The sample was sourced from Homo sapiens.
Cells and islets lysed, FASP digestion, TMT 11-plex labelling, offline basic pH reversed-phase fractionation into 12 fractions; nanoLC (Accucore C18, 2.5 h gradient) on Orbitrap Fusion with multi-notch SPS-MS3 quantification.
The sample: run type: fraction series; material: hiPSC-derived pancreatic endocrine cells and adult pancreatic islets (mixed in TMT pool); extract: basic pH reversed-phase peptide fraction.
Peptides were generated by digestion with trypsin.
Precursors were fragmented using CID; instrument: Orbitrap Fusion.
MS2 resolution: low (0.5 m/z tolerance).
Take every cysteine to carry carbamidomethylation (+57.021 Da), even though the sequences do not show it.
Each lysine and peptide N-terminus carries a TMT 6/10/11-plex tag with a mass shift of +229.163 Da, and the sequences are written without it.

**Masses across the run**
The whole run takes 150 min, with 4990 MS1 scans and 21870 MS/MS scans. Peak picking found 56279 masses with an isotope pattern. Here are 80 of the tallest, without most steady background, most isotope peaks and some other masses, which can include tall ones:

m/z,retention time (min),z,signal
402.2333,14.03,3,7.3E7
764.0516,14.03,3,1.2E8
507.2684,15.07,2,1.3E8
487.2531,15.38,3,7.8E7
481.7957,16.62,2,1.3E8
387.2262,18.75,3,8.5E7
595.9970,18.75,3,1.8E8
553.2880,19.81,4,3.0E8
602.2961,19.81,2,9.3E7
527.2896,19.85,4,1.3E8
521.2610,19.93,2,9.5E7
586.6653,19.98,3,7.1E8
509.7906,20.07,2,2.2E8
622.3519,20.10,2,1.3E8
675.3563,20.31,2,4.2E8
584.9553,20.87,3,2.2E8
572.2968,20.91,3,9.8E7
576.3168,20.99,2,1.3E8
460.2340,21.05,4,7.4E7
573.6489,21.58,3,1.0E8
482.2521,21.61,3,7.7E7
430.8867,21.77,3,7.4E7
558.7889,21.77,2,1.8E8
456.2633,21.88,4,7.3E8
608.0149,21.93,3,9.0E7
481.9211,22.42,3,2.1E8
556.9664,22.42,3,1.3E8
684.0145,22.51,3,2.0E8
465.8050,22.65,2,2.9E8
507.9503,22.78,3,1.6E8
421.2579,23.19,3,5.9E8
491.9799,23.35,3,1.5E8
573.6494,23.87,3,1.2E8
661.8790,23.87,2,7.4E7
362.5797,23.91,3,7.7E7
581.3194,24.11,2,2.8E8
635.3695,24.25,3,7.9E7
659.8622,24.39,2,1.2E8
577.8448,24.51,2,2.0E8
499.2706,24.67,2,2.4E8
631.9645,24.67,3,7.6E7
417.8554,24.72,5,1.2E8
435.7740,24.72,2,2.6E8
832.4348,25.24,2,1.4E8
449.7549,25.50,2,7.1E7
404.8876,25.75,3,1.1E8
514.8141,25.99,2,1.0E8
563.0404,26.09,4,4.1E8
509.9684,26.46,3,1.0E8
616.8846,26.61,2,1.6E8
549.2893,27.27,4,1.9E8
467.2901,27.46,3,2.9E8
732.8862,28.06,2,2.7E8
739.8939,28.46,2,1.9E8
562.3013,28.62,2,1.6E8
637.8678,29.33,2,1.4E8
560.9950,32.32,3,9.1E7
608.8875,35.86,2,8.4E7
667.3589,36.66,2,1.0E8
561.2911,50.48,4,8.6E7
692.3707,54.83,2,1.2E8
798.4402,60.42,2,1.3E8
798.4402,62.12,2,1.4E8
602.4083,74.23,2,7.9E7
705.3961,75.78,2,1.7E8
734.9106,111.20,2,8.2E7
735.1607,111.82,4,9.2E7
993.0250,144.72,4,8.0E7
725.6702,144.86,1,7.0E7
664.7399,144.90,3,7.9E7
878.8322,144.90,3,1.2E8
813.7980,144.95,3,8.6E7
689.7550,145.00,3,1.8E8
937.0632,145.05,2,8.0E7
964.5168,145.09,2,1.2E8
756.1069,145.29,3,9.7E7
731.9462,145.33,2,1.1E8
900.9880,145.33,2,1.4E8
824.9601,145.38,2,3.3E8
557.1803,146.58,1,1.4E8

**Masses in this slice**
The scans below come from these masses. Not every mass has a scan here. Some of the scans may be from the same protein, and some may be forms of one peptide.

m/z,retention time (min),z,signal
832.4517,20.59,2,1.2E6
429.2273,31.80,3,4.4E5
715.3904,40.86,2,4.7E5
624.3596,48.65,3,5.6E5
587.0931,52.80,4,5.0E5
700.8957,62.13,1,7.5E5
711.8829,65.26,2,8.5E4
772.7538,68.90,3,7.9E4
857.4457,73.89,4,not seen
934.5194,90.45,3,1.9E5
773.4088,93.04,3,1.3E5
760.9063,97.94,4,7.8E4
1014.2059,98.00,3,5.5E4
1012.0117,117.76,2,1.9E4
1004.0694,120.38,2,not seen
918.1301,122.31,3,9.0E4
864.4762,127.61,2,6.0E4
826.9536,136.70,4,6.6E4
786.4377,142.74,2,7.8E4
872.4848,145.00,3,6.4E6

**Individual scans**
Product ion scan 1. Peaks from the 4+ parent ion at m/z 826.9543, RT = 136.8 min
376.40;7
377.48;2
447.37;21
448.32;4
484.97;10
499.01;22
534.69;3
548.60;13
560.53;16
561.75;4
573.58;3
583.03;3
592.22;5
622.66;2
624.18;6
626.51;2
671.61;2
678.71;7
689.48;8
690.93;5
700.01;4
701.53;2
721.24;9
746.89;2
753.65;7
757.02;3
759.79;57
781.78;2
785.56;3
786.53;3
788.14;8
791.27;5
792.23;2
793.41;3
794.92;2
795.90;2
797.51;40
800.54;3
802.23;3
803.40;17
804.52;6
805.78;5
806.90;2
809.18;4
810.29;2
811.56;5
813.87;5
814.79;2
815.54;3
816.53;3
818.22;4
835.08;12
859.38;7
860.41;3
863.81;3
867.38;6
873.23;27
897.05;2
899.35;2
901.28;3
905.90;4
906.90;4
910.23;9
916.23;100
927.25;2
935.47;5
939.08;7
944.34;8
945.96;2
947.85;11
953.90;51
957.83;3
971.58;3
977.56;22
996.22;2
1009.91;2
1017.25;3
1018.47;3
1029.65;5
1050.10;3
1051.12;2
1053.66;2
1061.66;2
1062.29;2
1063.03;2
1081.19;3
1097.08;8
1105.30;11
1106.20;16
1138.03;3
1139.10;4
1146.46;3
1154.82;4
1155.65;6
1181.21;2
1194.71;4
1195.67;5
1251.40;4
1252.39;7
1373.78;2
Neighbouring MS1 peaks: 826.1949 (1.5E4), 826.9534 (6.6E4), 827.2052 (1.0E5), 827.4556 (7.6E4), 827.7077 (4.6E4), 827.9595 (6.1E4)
Annotation: 376.40 [y1 +K] | 447.37 [y2 +A] | 560.53 [y3 +I] | 689.48 [y4 +E] | 803.40 [y5 +N] | 1029.65 [y7 +IL] | 1062.29 [y14++] | 701.53 [b4] | 859.38 [b6 +TG] | 499.01 [b7++ +H] | 548.60 [b8++ +V] | 700.01 [b11++ +SSE] | 757.02 [b12++ +N] | 1017.25 [b14++ +KY] | 1081.19 [b15++ +Q] | 721.24 [b15+++] | 759.79 [b16+++ +D] | 797.51 [b17+++ +I] | 873.23 [b19+++ +LN] | 916.23 [b20+++ +E] | 977.56 [b22+++ +IA] | 835.08 [b18+++ or y18+++] | 953.90 [y12++ or b21+++] | 377.48 [y1 M+1] | 448.32 [y2 M+1] | 804.52 [y5 M+1] | 860.41 [b6 M+1]
Possible identities:
* TLEQTGHVSSENKYQDILNEIAK [very high]

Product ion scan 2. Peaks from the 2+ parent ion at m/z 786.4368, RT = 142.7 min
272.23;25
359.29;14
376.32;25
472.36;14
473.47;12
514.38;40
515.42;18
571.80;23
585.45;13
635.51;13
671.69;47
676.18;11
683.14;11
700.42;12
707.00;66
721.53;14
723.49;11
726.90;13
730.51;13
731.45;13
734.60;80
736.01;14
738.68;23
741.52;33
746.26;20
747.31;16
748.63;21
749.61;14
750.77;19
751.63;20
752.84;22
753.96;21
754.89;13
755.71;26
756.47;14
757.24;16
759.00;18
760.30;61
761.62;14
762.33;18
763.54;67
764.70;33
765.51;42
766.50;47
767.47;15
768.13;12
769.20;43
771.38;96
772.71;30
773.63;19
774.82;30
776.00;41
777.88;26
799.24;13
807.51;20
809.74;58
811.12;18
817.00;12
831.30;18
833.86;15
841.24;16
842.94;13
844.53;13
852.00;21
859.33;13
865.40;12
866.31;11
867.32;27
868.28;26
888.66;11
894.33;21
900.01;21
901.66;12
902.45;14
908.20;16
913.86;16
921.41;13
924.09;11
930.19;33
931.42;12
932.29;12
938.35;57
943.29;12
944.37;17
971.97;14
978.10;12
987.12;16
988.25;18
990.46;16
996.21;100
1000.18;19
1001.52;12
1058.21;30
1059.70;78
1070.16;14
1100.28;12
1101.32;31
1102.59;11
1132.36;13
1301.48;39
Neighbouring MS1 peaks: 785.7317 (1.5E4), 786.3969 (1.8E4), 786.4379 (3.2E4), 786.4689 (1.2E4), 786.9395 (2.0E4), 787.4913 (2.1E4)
Annotation: 514.38 [y4] | 930.19 [y8] | 987.12 [y9 +G] | 1100.28 [y10 +I] | 943.29 [b7] | 1058.21 [b8 +D] | 515.42 [y4 M+1]
Possible identities:
* EIIGGMLDIEPR [high]

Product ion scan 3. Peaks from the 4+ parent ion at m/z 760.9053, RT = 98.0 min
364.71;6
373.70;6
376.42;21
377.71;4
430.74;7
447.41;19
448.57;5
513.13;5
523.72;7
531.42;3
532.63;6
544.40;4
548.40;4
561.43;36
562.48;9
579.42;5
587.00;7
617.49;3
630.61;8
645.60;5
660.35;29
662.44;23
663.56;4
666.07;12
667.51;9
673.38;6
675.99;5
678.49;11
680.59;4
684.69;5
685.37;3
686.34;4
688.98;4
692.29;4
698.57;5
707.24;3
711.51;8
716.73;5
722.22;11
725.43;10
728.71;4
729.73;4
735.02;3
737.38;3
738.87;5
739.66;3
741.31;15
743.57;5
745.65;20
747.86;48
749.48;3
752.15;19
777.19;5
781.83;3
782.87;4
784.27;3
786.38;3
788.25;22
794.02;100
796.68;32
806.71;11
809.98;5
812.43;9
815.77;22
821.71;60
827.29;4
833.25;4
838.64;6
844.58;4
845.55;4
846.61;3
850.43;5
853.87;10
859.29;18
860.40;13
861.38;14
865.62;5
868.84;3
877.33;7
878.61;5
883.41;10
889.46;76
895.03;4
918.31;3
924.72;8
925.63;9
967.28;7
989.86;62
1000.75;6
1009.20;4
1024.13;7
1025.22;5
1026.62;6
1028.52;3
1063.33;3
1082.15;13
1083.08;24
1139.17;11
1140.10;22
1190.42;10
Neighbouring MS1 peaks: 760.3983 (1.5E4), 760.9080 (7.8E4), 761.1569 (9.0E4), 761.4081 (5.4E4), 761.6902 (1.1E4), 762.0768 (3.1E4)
Annotation: 376.42 [y1 +K] | 447.41 [y2 +A] | 561.43 [y3 +N] | 662.44 [y4 +T] | 725.43 [y10++] | 821.71 [y17+++] | 579.42 [b3 +YVS] | 678.49 [b4 +V] | 838.64 [b5 +C] | 796.68 [b10++] | 861.38 [b11++ +E] | 989.86 [b13++ +QE] | 1190.42 [b16++ +WNT] | 448.57 [y2 M+1] | 562.48 [y3 M+1] | 663.56 [y4 M+1]
Possible identities:
* YVSVCEGPLKEQEWNTTNAK [very high]

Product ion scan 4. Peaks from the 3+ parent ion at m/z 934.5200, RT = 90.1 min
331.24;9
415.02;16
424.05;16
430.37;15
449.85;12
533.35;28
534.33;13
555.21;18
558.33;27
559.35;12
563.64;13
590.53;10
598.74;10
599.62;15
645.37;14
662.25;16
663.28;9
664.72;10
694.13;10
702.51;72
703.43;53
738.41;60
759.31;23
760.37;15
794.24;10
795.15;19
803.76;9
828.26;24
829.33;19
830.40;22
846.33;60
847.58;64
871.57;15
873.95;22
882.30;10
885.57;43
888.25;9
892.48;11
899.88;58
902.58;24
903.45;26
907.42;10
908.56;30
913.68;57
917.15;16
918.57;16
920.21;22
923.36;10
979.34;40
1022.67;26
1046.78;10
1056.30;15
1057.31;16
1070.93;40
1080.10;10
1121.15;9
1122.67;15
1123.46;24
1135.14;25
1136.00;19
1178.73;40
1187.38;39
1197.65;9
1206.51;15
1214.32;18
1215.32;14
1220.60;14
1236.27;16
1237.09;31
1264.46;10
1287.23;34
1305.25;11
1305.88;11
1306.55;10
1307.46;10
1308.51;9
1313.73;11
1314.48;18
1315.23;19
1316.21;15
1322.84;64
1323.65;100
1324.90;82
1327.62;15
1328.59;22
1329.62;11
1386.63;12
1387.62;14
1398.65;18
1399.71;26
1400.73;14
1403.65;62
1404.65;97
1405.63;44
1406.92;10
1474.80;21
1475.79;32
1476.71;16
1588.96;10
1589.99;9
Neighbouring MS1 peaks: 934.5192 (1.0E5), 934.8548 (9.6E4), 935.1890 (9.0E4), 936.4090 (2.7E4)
Annotation: 533.35 [y5] | 662.25 [y6 +E] | 1306.55 [y10] | 1403.65 [y11 +P] | 702.51 [y11++] | 1474.80 [y12 +A] | 830.40 [y14++ +AL] | 1122.67 [y20++] | 1236.27 [y22++ +VQ] | 331.24 [b1 +T] | 430.37 [b2 +V] | 558.33 [b3 +Q] | 645.37 [b4 +S] | 759.31 [b5 +N] | 846.33 [b6 +S] | 1327.62 [b11] | 1398.65 [b12 +A] | 1070.93 [b17++] | 1135.14 [b18++ +E] | 1314.48 [b22++] | 1197.65 [b10-NH3] | 534.33 [y5 M+1] | 559.35 [b3 M+1] | 663.28 [y6 M+1] | 1307.46 [y10 M+1]
Possible identities:
* TVQSNSPISALAPTGKEEGLSTR [very high]

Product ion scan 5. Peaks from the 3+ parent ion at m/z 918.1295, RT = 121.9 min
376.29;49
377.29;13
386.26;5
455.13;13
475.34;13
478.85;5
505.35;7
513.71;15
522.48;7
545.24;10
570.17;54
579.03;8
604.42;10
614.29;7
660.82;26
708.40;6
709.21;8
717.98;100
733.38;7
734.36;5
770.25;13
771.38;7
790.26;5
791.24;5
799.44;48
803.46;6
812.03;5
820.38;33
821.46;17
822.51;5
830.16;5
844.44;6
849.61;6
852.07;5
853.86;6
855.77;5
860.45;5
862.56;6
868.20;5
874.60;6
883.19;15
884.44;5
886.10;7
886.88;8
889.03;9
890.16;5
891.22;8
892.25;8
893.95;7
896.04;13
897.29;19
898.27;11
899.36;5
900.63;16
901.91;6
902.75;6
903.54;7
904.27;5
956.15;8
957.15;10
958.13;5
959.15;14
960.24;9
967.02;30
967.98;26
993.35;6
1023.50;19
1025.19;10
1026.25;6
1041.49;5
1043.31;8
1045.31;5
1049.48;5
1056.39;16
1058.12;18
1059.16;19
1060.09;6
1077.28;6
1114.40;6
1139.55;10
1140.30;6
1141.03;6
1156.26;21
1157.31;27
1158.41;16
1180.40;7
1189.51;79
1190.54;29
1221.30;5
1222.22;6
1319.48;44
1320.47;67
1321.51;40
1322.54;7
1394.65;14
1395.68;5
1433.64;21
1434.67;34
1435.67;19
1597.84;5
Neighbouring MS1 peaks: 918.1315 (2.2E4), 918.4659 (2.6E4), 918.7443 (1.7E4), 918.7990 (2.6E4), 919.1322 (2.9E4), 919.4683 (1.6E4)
Annotation: 376.29 [y1 +K] | 475.34 [y2 +V] | 604.42 [y3 +E] | 733.38 [y4 +E] | 820.38 [y5 +S] | 1433.64 [y11] | 1056.39 [y16++] | 545.24 [b3 +ADE] | 770.25 [b5 +PQ] | 956.15 [b6 +W] | 1043.31 [b7 +S] | 1156.26 [b8 +L] | 1319.48 [b9 +Y] | 967.02 [b15++] | 1189.51 [b19++] | 803.46 [y5-NH3] | 1139.55 [b18++ or b8-NH3] | 377.29 [y1 M+1] | 771.38 [b5 M+1] | 821.46 [y5 M+1]
Possible identities:
* ADEPQWSLYPSDSQVSEEVK [very high]

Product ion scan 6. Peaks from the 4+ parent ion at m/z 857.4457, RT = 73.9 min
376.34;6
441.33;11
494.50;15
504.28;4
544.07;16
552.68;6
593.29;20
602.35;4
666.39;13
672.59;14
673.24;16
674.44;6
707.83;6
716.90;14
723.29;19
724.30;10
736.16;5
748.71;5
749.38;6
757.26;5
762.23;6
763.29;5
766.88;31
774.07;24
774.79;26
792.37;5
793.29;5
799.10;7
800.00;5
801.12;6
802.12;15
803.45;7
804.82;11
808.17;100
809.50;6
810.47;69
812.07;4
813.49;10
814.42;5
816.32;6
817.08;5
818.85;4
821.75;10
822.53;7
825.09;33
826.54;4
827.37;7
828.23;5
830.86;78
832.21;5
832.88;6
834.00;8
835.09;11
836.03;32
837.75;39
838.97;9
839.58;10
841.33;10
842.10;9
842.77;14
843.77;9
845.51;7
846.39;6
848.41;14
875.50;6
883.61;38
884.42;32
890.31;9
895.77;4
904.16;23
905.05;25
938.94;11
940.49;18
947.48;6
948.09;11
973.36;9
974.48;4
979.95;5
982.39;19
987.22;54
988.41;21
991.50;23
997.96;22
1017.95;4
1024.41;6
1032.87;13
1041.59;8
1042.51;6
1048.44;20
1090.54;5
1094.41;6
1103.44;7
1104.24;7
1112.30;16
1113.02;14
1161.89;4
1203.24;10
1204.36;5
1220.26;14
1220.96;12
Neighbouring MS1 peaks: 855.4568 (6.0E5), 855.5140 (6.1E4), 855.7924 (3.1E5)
Annotation: 376.34 [y1 +K] | 504.28 [y2 +Q] | 890.31 [y5 +QEE] | 987.22 [y6 +P] | 494.50 [y6++] | 766.88 [y9++ +STK] | 810.47 [y10++ +S] | 940.49 [y12++ +LF] | 997.96 [y13++ +D] | 1048.44 [y14++ +T] | 1113.02 [y15++ +Q] | 666.39 [b9++] | 716.90 [b10++ +T] | 830.86 [b12++ +DL] | 948.09 [b14++ +FS] | 991.50 [b15++ +S] | 1220.96 [b17++ +TK] | 988.41 [y6 M+1]
Possible identities:
* HFCQTNSVQTDLFSSTKPQEEQK [very high]

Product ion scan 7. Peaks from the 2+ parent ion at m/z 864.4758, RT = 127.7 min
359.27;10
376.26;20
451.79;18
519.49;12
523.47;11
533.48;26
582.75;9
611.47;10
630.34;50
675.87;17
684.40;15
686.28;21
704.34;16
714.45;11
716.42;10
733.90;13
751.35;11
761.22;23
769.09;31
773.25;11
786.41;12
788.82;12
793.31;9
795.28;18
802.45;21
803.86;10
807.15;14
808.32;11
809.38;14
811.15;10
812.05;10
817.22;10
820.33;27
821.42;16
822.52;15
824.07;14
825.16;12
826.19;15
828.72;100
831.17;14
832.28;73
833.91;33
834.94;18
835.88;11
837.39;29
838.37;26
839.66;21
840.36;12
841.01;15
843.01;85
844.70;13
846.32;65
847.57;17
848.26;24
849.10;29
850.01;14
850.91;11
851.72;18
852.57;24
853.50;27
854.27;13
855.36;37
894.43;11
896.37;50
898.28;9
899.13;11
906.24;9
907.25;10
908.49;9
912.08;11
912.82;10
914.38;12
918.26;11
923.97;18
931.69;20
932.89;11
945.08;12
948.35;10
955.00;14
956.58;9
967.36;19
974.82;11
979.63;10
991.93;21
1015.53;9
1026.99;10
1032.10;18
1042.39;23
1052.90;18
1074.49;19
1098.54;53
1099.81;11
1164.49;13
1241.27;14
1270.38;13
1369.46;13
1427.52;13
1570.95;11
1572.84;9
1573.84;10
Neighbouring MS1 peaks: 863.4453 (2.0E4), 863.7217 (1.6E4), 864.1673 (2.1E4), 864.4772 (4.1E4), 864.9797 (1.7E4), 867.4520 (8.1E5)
Annotation: 376.26 [y1 +K] | 686.28 [y3 +YF] | 896.37 [y5 +PI] | 967.36 [y6 +A] | 1098.54 [y7 +M] | 630.34 [b4] | 761.22 [b5 +M] | 832.28 [b6 +A] | 1042.39 [b8 +PI] | 855.36 [precursor-H2O++]
Possible identities:
* EVGDMAPIYFK [very high]

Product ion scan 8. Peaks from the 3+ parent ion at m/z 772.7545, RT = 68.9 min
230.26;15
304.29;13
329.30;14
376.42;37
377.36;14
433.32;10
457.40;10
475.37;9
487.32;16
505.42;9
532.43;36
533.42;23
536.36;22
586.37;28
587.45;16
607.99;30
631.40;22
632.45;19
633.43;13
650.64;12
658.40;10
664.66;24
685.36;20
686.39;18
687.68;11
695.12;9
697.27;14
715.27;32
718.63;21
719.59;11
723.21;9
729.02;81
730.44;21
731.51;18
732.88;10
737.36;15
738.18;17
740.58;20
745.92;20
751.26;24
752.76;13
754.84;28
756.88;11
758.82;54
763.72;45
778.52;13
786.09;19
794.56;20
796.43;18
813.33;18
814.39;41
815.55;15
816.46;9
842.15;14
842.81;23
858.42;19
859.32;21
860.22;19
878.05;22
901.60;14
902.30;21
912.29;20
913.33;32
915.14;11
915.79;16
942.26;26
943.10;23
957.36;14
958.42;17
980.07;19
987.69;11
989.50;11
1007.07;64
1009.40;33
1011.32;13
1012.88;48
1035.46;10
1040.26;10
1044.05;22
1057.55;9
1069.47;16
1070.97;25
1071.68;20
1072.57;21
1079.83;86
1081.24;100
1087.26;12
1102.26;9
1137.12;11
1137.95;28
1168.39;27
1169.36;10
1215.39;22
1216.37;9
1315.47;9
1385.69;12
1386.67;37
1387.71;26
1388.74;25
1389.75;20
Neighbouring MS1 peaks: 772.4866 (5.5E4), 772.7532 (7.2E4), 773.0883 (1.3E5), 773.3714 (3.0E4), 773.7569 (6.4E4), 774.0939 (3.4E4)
Annotation: 304.29 [y2 +ER] | 433.32 [y3 +E] | 989.50 [y8] | 730.44 [y10++ +KL] | 794.56 [y11++ +Q] | 915.79 [y13++ +IE] | 980.07 [y14++ +E] | 487.32 [b2 +QE] | 607.99 [b6++] | 664.66 [b7++ +L] | 729.02 [b8++ +E] | 778.52 [b9++ +V] | 842.81 [b10++ +Q] | 878.05 [b11++ +A] | 1007.07 [b13++ +EE] | 1071.68 [b14++ +E]
Possible identities:
* QEIEQKLEVQAEEER [very high]

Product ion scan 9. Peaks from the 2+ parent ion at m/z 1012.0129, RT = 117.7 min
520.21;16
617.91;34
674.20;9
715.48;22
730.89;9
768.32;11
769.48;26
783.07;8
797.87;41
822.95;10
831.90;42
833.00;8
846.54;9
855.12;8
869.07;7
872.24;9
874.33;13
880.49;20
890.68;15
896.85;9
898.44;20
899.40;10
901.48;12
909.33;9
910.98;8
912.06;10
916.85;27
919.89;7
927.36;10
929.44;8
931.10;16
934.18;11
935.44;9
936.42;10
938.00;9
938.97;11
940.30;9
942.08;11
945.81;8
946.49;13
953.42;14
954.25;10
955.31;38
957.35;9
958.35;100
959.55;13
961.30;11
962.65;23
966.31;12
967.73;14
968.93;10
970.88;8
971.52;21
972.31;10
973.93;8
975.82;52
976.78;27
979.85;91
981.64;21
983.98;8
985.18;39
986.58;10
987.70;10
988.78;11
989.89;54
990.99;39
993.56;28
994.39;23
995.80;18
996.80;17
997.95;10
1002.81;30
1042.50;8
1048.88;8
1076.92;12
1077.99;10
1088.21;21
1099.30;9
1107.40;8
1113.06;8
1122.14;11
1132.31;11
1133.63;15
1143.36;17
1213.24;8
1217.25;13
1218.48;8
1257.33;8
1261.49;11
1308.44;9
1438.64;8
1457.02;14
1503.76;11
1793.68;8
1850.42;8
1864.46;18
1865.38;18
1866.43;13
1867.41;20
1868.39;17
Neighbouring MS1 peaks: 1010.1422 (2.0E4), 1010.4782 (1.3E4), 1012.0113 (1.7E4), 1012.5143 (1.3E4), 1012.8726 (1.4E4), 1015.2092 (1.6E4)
Annotation: none made
Possible identities: not identified

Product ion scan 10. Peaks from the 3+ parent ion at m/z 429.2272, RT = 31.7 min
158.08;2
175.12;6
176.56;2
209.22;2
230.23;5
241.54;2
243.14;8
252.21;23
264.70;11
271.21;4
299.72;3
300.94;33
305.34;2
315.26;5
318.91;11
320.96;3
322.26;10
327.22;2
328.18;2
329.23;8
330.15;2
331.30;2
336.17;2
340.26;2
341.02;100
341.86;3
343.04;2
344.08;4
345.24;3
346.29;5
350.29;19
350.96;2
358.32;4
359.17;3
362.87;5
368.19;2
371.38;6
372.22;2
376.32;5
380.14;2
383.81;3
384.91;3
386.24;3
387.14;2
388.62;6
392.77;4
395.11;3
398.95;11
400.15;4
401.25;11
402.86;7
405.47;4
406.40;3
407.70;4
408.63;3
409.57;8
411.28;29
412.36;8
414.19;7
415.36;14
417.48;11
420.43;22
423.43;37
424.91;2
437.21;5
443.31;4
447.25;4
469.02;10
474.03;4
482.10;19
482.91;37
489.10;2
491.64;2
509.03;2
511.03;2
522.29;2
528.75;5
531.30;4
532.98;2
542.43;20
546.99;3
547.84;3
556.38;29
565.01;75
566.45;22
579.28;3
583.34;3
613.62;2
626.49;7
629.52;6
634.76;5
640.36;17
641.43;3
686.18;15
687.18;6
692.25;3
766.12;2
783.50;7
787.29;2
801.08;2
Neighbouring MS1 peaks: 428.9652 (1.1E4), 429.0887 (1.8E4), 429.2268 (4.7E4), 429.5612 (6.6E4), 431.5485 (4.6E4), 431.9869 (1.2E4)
Annotation: 175.12 [y1 +R] | 322.26 [y2 +F] | 482.10 [y3 +C] | 686.18 [y5 +GF] | 401.25 [y6++ +D] | 482.91 [b6++] | 556.38 [b7++ +F] | 300.94 [b3++ or a1] | 329.23 [b1 or b4++] | 423.43 [precursor-H2O+++] | 687.18 [y5 M+1]
Possible identities:
* VRDGFCFR [very high]

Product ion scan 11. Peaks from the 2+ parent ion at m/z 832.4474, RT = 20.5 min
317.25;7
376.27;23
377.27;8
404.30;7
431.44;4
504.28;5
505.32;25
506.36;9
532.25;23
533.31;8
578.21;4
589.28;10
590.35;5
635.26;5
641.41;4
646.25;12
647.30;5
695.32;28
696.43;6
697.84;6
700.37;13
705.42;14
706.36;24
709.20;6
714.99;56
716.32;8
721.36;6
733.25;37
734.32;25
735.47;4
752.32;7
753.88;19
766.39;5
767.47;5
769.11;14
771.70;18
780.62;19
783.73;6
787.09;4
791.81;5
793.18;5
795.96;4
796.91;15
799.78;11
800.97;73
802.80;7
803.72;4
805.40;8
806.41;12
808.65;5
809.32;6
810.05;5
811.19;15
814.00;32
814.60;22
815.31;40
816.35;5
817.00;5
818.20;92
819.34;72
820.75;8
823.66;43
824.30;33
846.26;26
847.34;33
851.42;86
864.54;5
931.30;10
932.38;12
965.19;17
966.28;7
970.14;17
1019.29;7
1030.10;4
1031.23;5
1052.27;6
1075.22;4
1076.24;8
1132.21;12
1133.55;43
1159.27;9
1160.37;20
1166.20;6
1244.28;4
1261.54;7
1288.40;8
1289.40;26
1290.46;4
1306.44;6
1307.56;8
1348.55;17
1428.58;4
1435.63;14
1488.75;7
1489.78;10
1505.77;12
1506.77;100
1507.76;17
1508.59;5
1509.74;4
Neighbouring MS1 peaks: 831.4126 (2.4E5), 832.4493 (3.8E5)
Annotation: 505.32 [y2 +EK] | 721.36 [y4 +SE] | 818.20 [y5 +P] | 931.30 [y6 +L] | 317.25 [b1 +S] | 404.30 [b2 +S] | 532.25 [b3 +Q] | 589.28 [b4 +G] | 646.25 [b5 +G] | 733.25 [b6 +S] | 846.26 [b7 +L] | 1159.27 [b10 +PSE] | 1288.40 [b11 +E] | 716.32 [b6-NH3] | 504.28 [a3] | 376.27 [y1 or a2] | 823.66 [precursor-H2O++] | 824.30 [precursor-NH3++] | 506.36 [y2 M+1] | 533.31 [b3 M+1] | 647.30 [b5 M+1]
Possible identities:
* SSQGGSLPSEEK [very high]

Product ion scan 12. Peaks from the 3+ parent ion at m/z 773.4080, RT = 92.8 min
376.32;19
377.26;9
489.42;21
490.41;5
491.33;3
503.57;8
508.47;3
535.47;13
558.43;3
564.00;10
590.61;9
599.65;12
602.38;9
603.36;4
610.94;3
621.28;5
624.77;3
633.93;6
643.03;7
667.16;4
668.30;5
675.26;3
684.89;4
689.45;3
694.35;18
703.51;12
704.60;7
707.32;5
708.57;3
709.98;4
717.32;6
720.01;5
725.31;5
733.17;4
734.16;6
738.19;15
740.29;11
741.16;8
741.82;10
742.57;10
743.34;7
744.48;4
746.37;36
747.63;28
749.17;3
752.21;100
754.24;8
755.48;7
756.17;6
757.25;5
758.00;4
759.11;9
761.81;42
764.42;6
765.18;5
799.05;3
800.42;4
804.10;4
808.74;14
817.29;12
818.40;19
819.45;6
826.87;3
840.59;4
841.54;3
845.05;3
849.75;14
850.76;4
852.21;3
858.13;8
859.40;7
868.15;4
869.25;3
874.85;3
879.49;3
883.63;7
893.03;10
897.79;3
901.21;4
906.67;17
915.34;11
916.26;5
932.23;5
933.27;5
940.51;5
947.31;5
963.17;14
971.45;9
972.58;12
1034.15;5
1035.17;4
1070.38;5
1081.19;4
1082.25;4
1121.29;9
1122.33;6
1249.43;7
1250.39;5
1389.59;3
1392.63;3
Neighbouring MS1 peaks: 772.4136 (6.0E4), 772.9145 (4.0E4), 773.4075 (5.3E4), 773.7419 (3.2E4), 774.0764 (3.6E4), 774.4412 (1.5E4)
Annotation: 376.32 [y1 +K] | 489.42 [y2 +L] | 602.38 [y3 +L] | 703.51 [y4 +T] | 818.40 [y5 +D] | 694.35 [y11++] | 849.75 [y14++ +PVN[Deamidated]] | 971.45 [y16++ +PF] | 621.28 [b3 +M[Oxidation]PF] | 535.47 [b7++] | 564.00 [b8++ +G] | 599.65 [b9++ +A] | 808.74 [b13++] | 906.67 [b15-H2O++] | 915.34 [b15++ or b6-NH3] | 963.17 [b16-H2O++ or y16-NH3++] | 490.41 [y2 M+1] | 704.60 [y4 M+1] | 819.45 [y5 M+1]
Possible identities:
* M[Oxidation]PFPVN[Deamidated]HGASSEDTLLK [high]

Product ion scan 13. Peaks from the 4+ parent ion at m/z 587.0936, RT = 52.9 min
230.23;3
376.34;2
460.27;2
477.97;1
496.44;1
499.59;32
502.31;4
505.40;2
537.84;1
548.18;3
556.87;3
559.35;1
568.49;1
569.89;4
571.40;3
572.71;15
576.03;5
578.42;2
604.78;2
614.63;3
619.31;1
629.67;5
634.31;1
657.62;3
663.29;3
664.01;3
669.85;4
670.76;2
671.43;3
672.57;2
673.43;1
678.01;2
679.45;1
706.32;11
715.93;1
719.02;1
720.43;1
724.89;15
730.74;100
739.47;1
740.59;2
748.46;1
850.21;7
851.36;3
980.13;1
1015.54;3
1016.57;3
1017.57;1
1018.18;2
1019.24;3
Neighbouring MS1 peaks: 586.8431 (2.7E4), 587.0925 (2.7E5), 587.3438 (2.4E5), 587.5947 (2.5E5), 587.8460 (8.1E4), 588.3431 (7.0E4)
Annotation: 376.34 [y1 +K] | 569.89 [y5++] | 499.59 [y6+++ +K] | 556.87 [y8+++ +GD] | 678.01 [b8++]
Possible identities:
* TEFAGDKFKEEK [very high]

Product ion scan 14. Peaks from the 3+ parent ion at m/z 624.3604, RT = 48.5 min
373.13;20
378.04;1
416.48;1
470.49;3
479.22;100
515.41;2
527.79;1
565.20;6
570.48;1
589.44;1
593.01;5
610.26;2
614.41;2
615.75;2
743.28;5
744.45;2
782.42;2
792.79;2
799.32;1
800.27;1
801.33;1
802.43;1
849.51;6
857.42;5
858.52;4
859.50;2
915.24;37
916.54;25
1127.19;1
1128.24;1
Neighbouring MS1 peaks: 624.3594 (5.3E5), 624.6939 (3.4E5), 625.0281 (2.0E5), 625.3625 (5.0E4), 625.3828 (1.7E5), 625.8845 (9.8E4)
Annotation: 373.13 [y4++] | 479.22 [y6++ +PD] | 565.20 [y8++ +GD] | 743.28 [b5] | 915.24 [b7 +GD] | 782.42 [b6-H2O]
Possible identities:
* GEVVEGDPDKVLR [very high]

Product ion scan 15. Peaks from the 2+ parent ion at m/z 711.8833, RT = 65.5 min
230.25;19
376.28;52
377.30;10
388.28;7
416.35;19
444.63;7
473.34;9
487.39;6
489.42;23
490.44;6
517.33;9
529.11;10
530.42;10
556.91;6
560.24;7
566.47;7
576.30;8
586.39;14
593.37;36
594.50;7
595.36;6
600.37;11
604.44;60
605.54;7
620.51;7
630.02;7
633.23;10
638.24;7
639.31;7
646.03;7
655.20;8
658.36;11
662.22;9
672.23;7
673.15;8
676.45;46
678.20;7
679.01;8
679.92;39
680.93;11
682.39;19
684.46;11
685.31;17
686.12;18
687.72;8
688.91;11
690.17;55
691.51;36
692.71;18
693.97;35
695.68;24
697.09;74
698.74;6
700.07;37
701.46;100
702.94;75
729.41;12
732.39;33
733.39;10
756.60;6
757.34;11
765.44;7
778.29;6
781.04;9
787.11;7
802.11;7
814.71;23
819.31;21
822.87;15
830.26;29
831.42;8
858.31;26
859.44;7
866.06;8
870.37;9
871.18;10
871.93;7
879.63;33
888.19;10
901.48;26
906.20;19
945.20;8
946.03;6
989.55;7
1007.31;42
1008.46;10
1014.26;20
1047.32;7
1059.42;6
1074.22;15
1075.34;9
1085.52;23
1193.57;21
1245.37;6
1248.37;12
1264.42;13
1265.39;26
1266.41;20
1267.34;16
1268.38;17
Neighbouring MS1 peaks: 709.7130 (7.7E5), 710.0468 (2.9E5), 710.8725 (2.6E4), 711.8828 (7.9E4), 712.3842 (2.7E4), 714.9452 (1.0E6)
Annotation: 593.37 [y5] | 819.31 [y7 +PE] | 906.20 [y8 +S] | 1007.31 [y9 +T] | 416.35 [b1 +W] | 517.33 [b2 +T] | 604.44 [b3 +S] | 701.46 [b4 +P] | 830.26 [b5 +E] | 901.48 [b6 +A] | 1085.52 [b8 +IA] | 989.55 [y9-H2O] | 586.39 [b3-H2O] | 388.28 [a1] | 489.42 [a2] | 702.94 [precursor-H2O++] | 594.50 [y5 M+1] | 605.54 [b3 M+1] | 831.42 [b5 M+1] | 1008.46 [y9 M+1]
Possible identities:
* WTSPEAIAYR [very high]

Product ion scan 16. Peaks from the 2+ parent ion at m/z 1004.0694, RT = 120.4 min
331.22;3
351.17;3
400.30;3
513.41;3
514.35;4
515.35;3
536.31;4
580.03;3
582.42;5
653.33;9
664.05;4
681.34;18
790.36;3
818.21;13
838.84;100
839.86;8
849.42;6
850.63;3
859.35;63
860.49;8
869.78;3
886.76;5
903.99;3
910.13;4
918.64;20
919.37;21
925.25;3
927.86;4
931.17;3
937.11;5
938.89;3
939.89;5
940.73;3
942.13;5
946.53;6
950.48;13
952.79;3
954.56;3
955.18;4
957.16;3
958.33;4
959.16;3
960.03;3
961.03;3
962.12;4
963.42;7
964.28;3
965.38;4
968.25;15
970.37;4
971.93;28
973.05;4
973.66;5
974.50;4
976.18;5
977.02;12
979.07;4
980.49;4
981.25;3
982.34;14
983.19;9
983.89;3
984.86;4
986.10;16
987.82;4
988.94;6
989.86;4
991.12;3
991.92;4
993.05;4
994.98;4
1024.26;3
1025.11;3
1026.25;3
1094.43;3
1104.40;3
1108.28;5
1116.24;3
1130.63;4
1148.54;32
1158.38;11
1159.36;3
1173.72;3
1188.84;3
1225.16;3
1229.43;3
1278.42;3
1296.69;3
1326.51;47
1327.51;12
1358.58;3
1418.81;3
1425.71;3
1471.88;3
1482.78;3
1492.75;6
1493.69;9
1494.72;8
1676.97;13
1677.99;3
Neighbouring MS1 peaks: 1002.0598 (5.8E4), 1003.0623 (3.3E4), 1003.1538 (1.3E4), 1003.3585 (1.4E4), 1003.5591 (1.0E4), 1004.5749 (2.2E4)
Annotation: 536.31 [y2 +CK] | 859.35 [y5 +PLL] | 1158.38 [y8 +PSD] | 1326.51 [y10 +PA] | 1425.71 [y11 +V] | 1482.78 [y12 +G] | 1676.97 [y14 +PP] | 838.84 [y14++] | 331.22 [b1 +T] | 582.42 [b4 +PPG] | 681.34 [b5 +V] | 849.42 [b7 +PA] | 946.53 [b8 +P] | 1148.54 [b10 +SD] | 1358.58 [b12 +PL] | 1471.88 [b13 +L] | 1130.63 [b10-H2O] | 400.30 [a2] | 653.33 [a5] | 918.64 [a8] | 860.49 [y5 M+1] | 1159.36 [y8 M+1] | 1327.51 [y10 M+1] | 1677.99 [y14 M+1]
Possible identities:
* TPPGVPAPSDPLLCK [very high]

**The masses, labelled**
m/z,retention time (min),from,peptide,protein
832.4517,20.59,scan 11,SSQGGSLPSEEK,CHGB
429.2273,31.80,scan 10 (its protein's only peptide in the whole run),VRDGFCFR,DHX29 (rests on one peptide)
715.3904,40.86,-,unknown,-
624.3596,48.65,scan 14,GEVVEGDPDKVLR,TIMM44
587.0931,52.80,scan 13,TEFAGDKFKEEK,TIMM44
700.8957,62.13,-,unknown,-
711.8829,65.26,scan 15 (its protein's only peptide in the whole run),WTSPEAIAYR,EPHA3 (rests on one peptide)
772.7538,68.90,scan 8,QEIEQKLEVQAEEER,PNN
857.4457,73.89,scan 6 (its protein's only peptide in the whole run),HFCQTNSVQTDLFSSTKPQEEQK,WRN (rests on one peptide)
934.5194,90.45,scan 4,TVQSNSPISALAPTGKEEGLSTR,VAPB
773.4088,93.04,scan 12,M[Oxidation]PFPVN[Deamidated]HGASSEDTLLK,UCHL1
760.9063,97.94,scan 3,YVSVCEGPLKEQEWNTTNAK,RIMOC1
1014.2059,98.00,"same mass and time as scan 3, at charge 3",YVSVCEGPLKEQEWNTTNAK,RIMOC1
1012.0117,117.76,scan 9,unknown,-
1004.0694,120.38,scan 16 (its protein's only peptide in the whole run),TPPGVPAPSDPLLCK,RBMS2 (rests on one peptide)
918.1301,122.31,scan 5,ADEPQWSLYPSDSQVSEEVK,CHGB
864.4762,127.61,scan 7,EVGDMAPIYFK,CWF19L2
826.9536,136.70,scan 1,TLEQTGHVSSENKYQDILNEIAK,IQGAP2
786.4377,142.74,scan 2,EIIGGMLDIEPR,CWF19L2
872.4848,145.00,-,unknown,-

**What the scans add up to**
- Scans 2 and 7: 2 peptides of CWF19-like protein 2 (CWF19L2, Q2TBE0). These scans cover residues 776-786 and 848-859 of its 894 residues.
- Scans 5 and 11: 2 peptides of Secretogranin-1 (CHGB, P05060). These scans cover residues 134-153 and 293-304 of its 677 residues.
- Scans 13 and 14: 2 peptides of Mitochondrial import inner membrane translocase subunit TIM44 (TIMM44, O43615). These scans cover residues 211-222 and 406-418 of its 452 residues.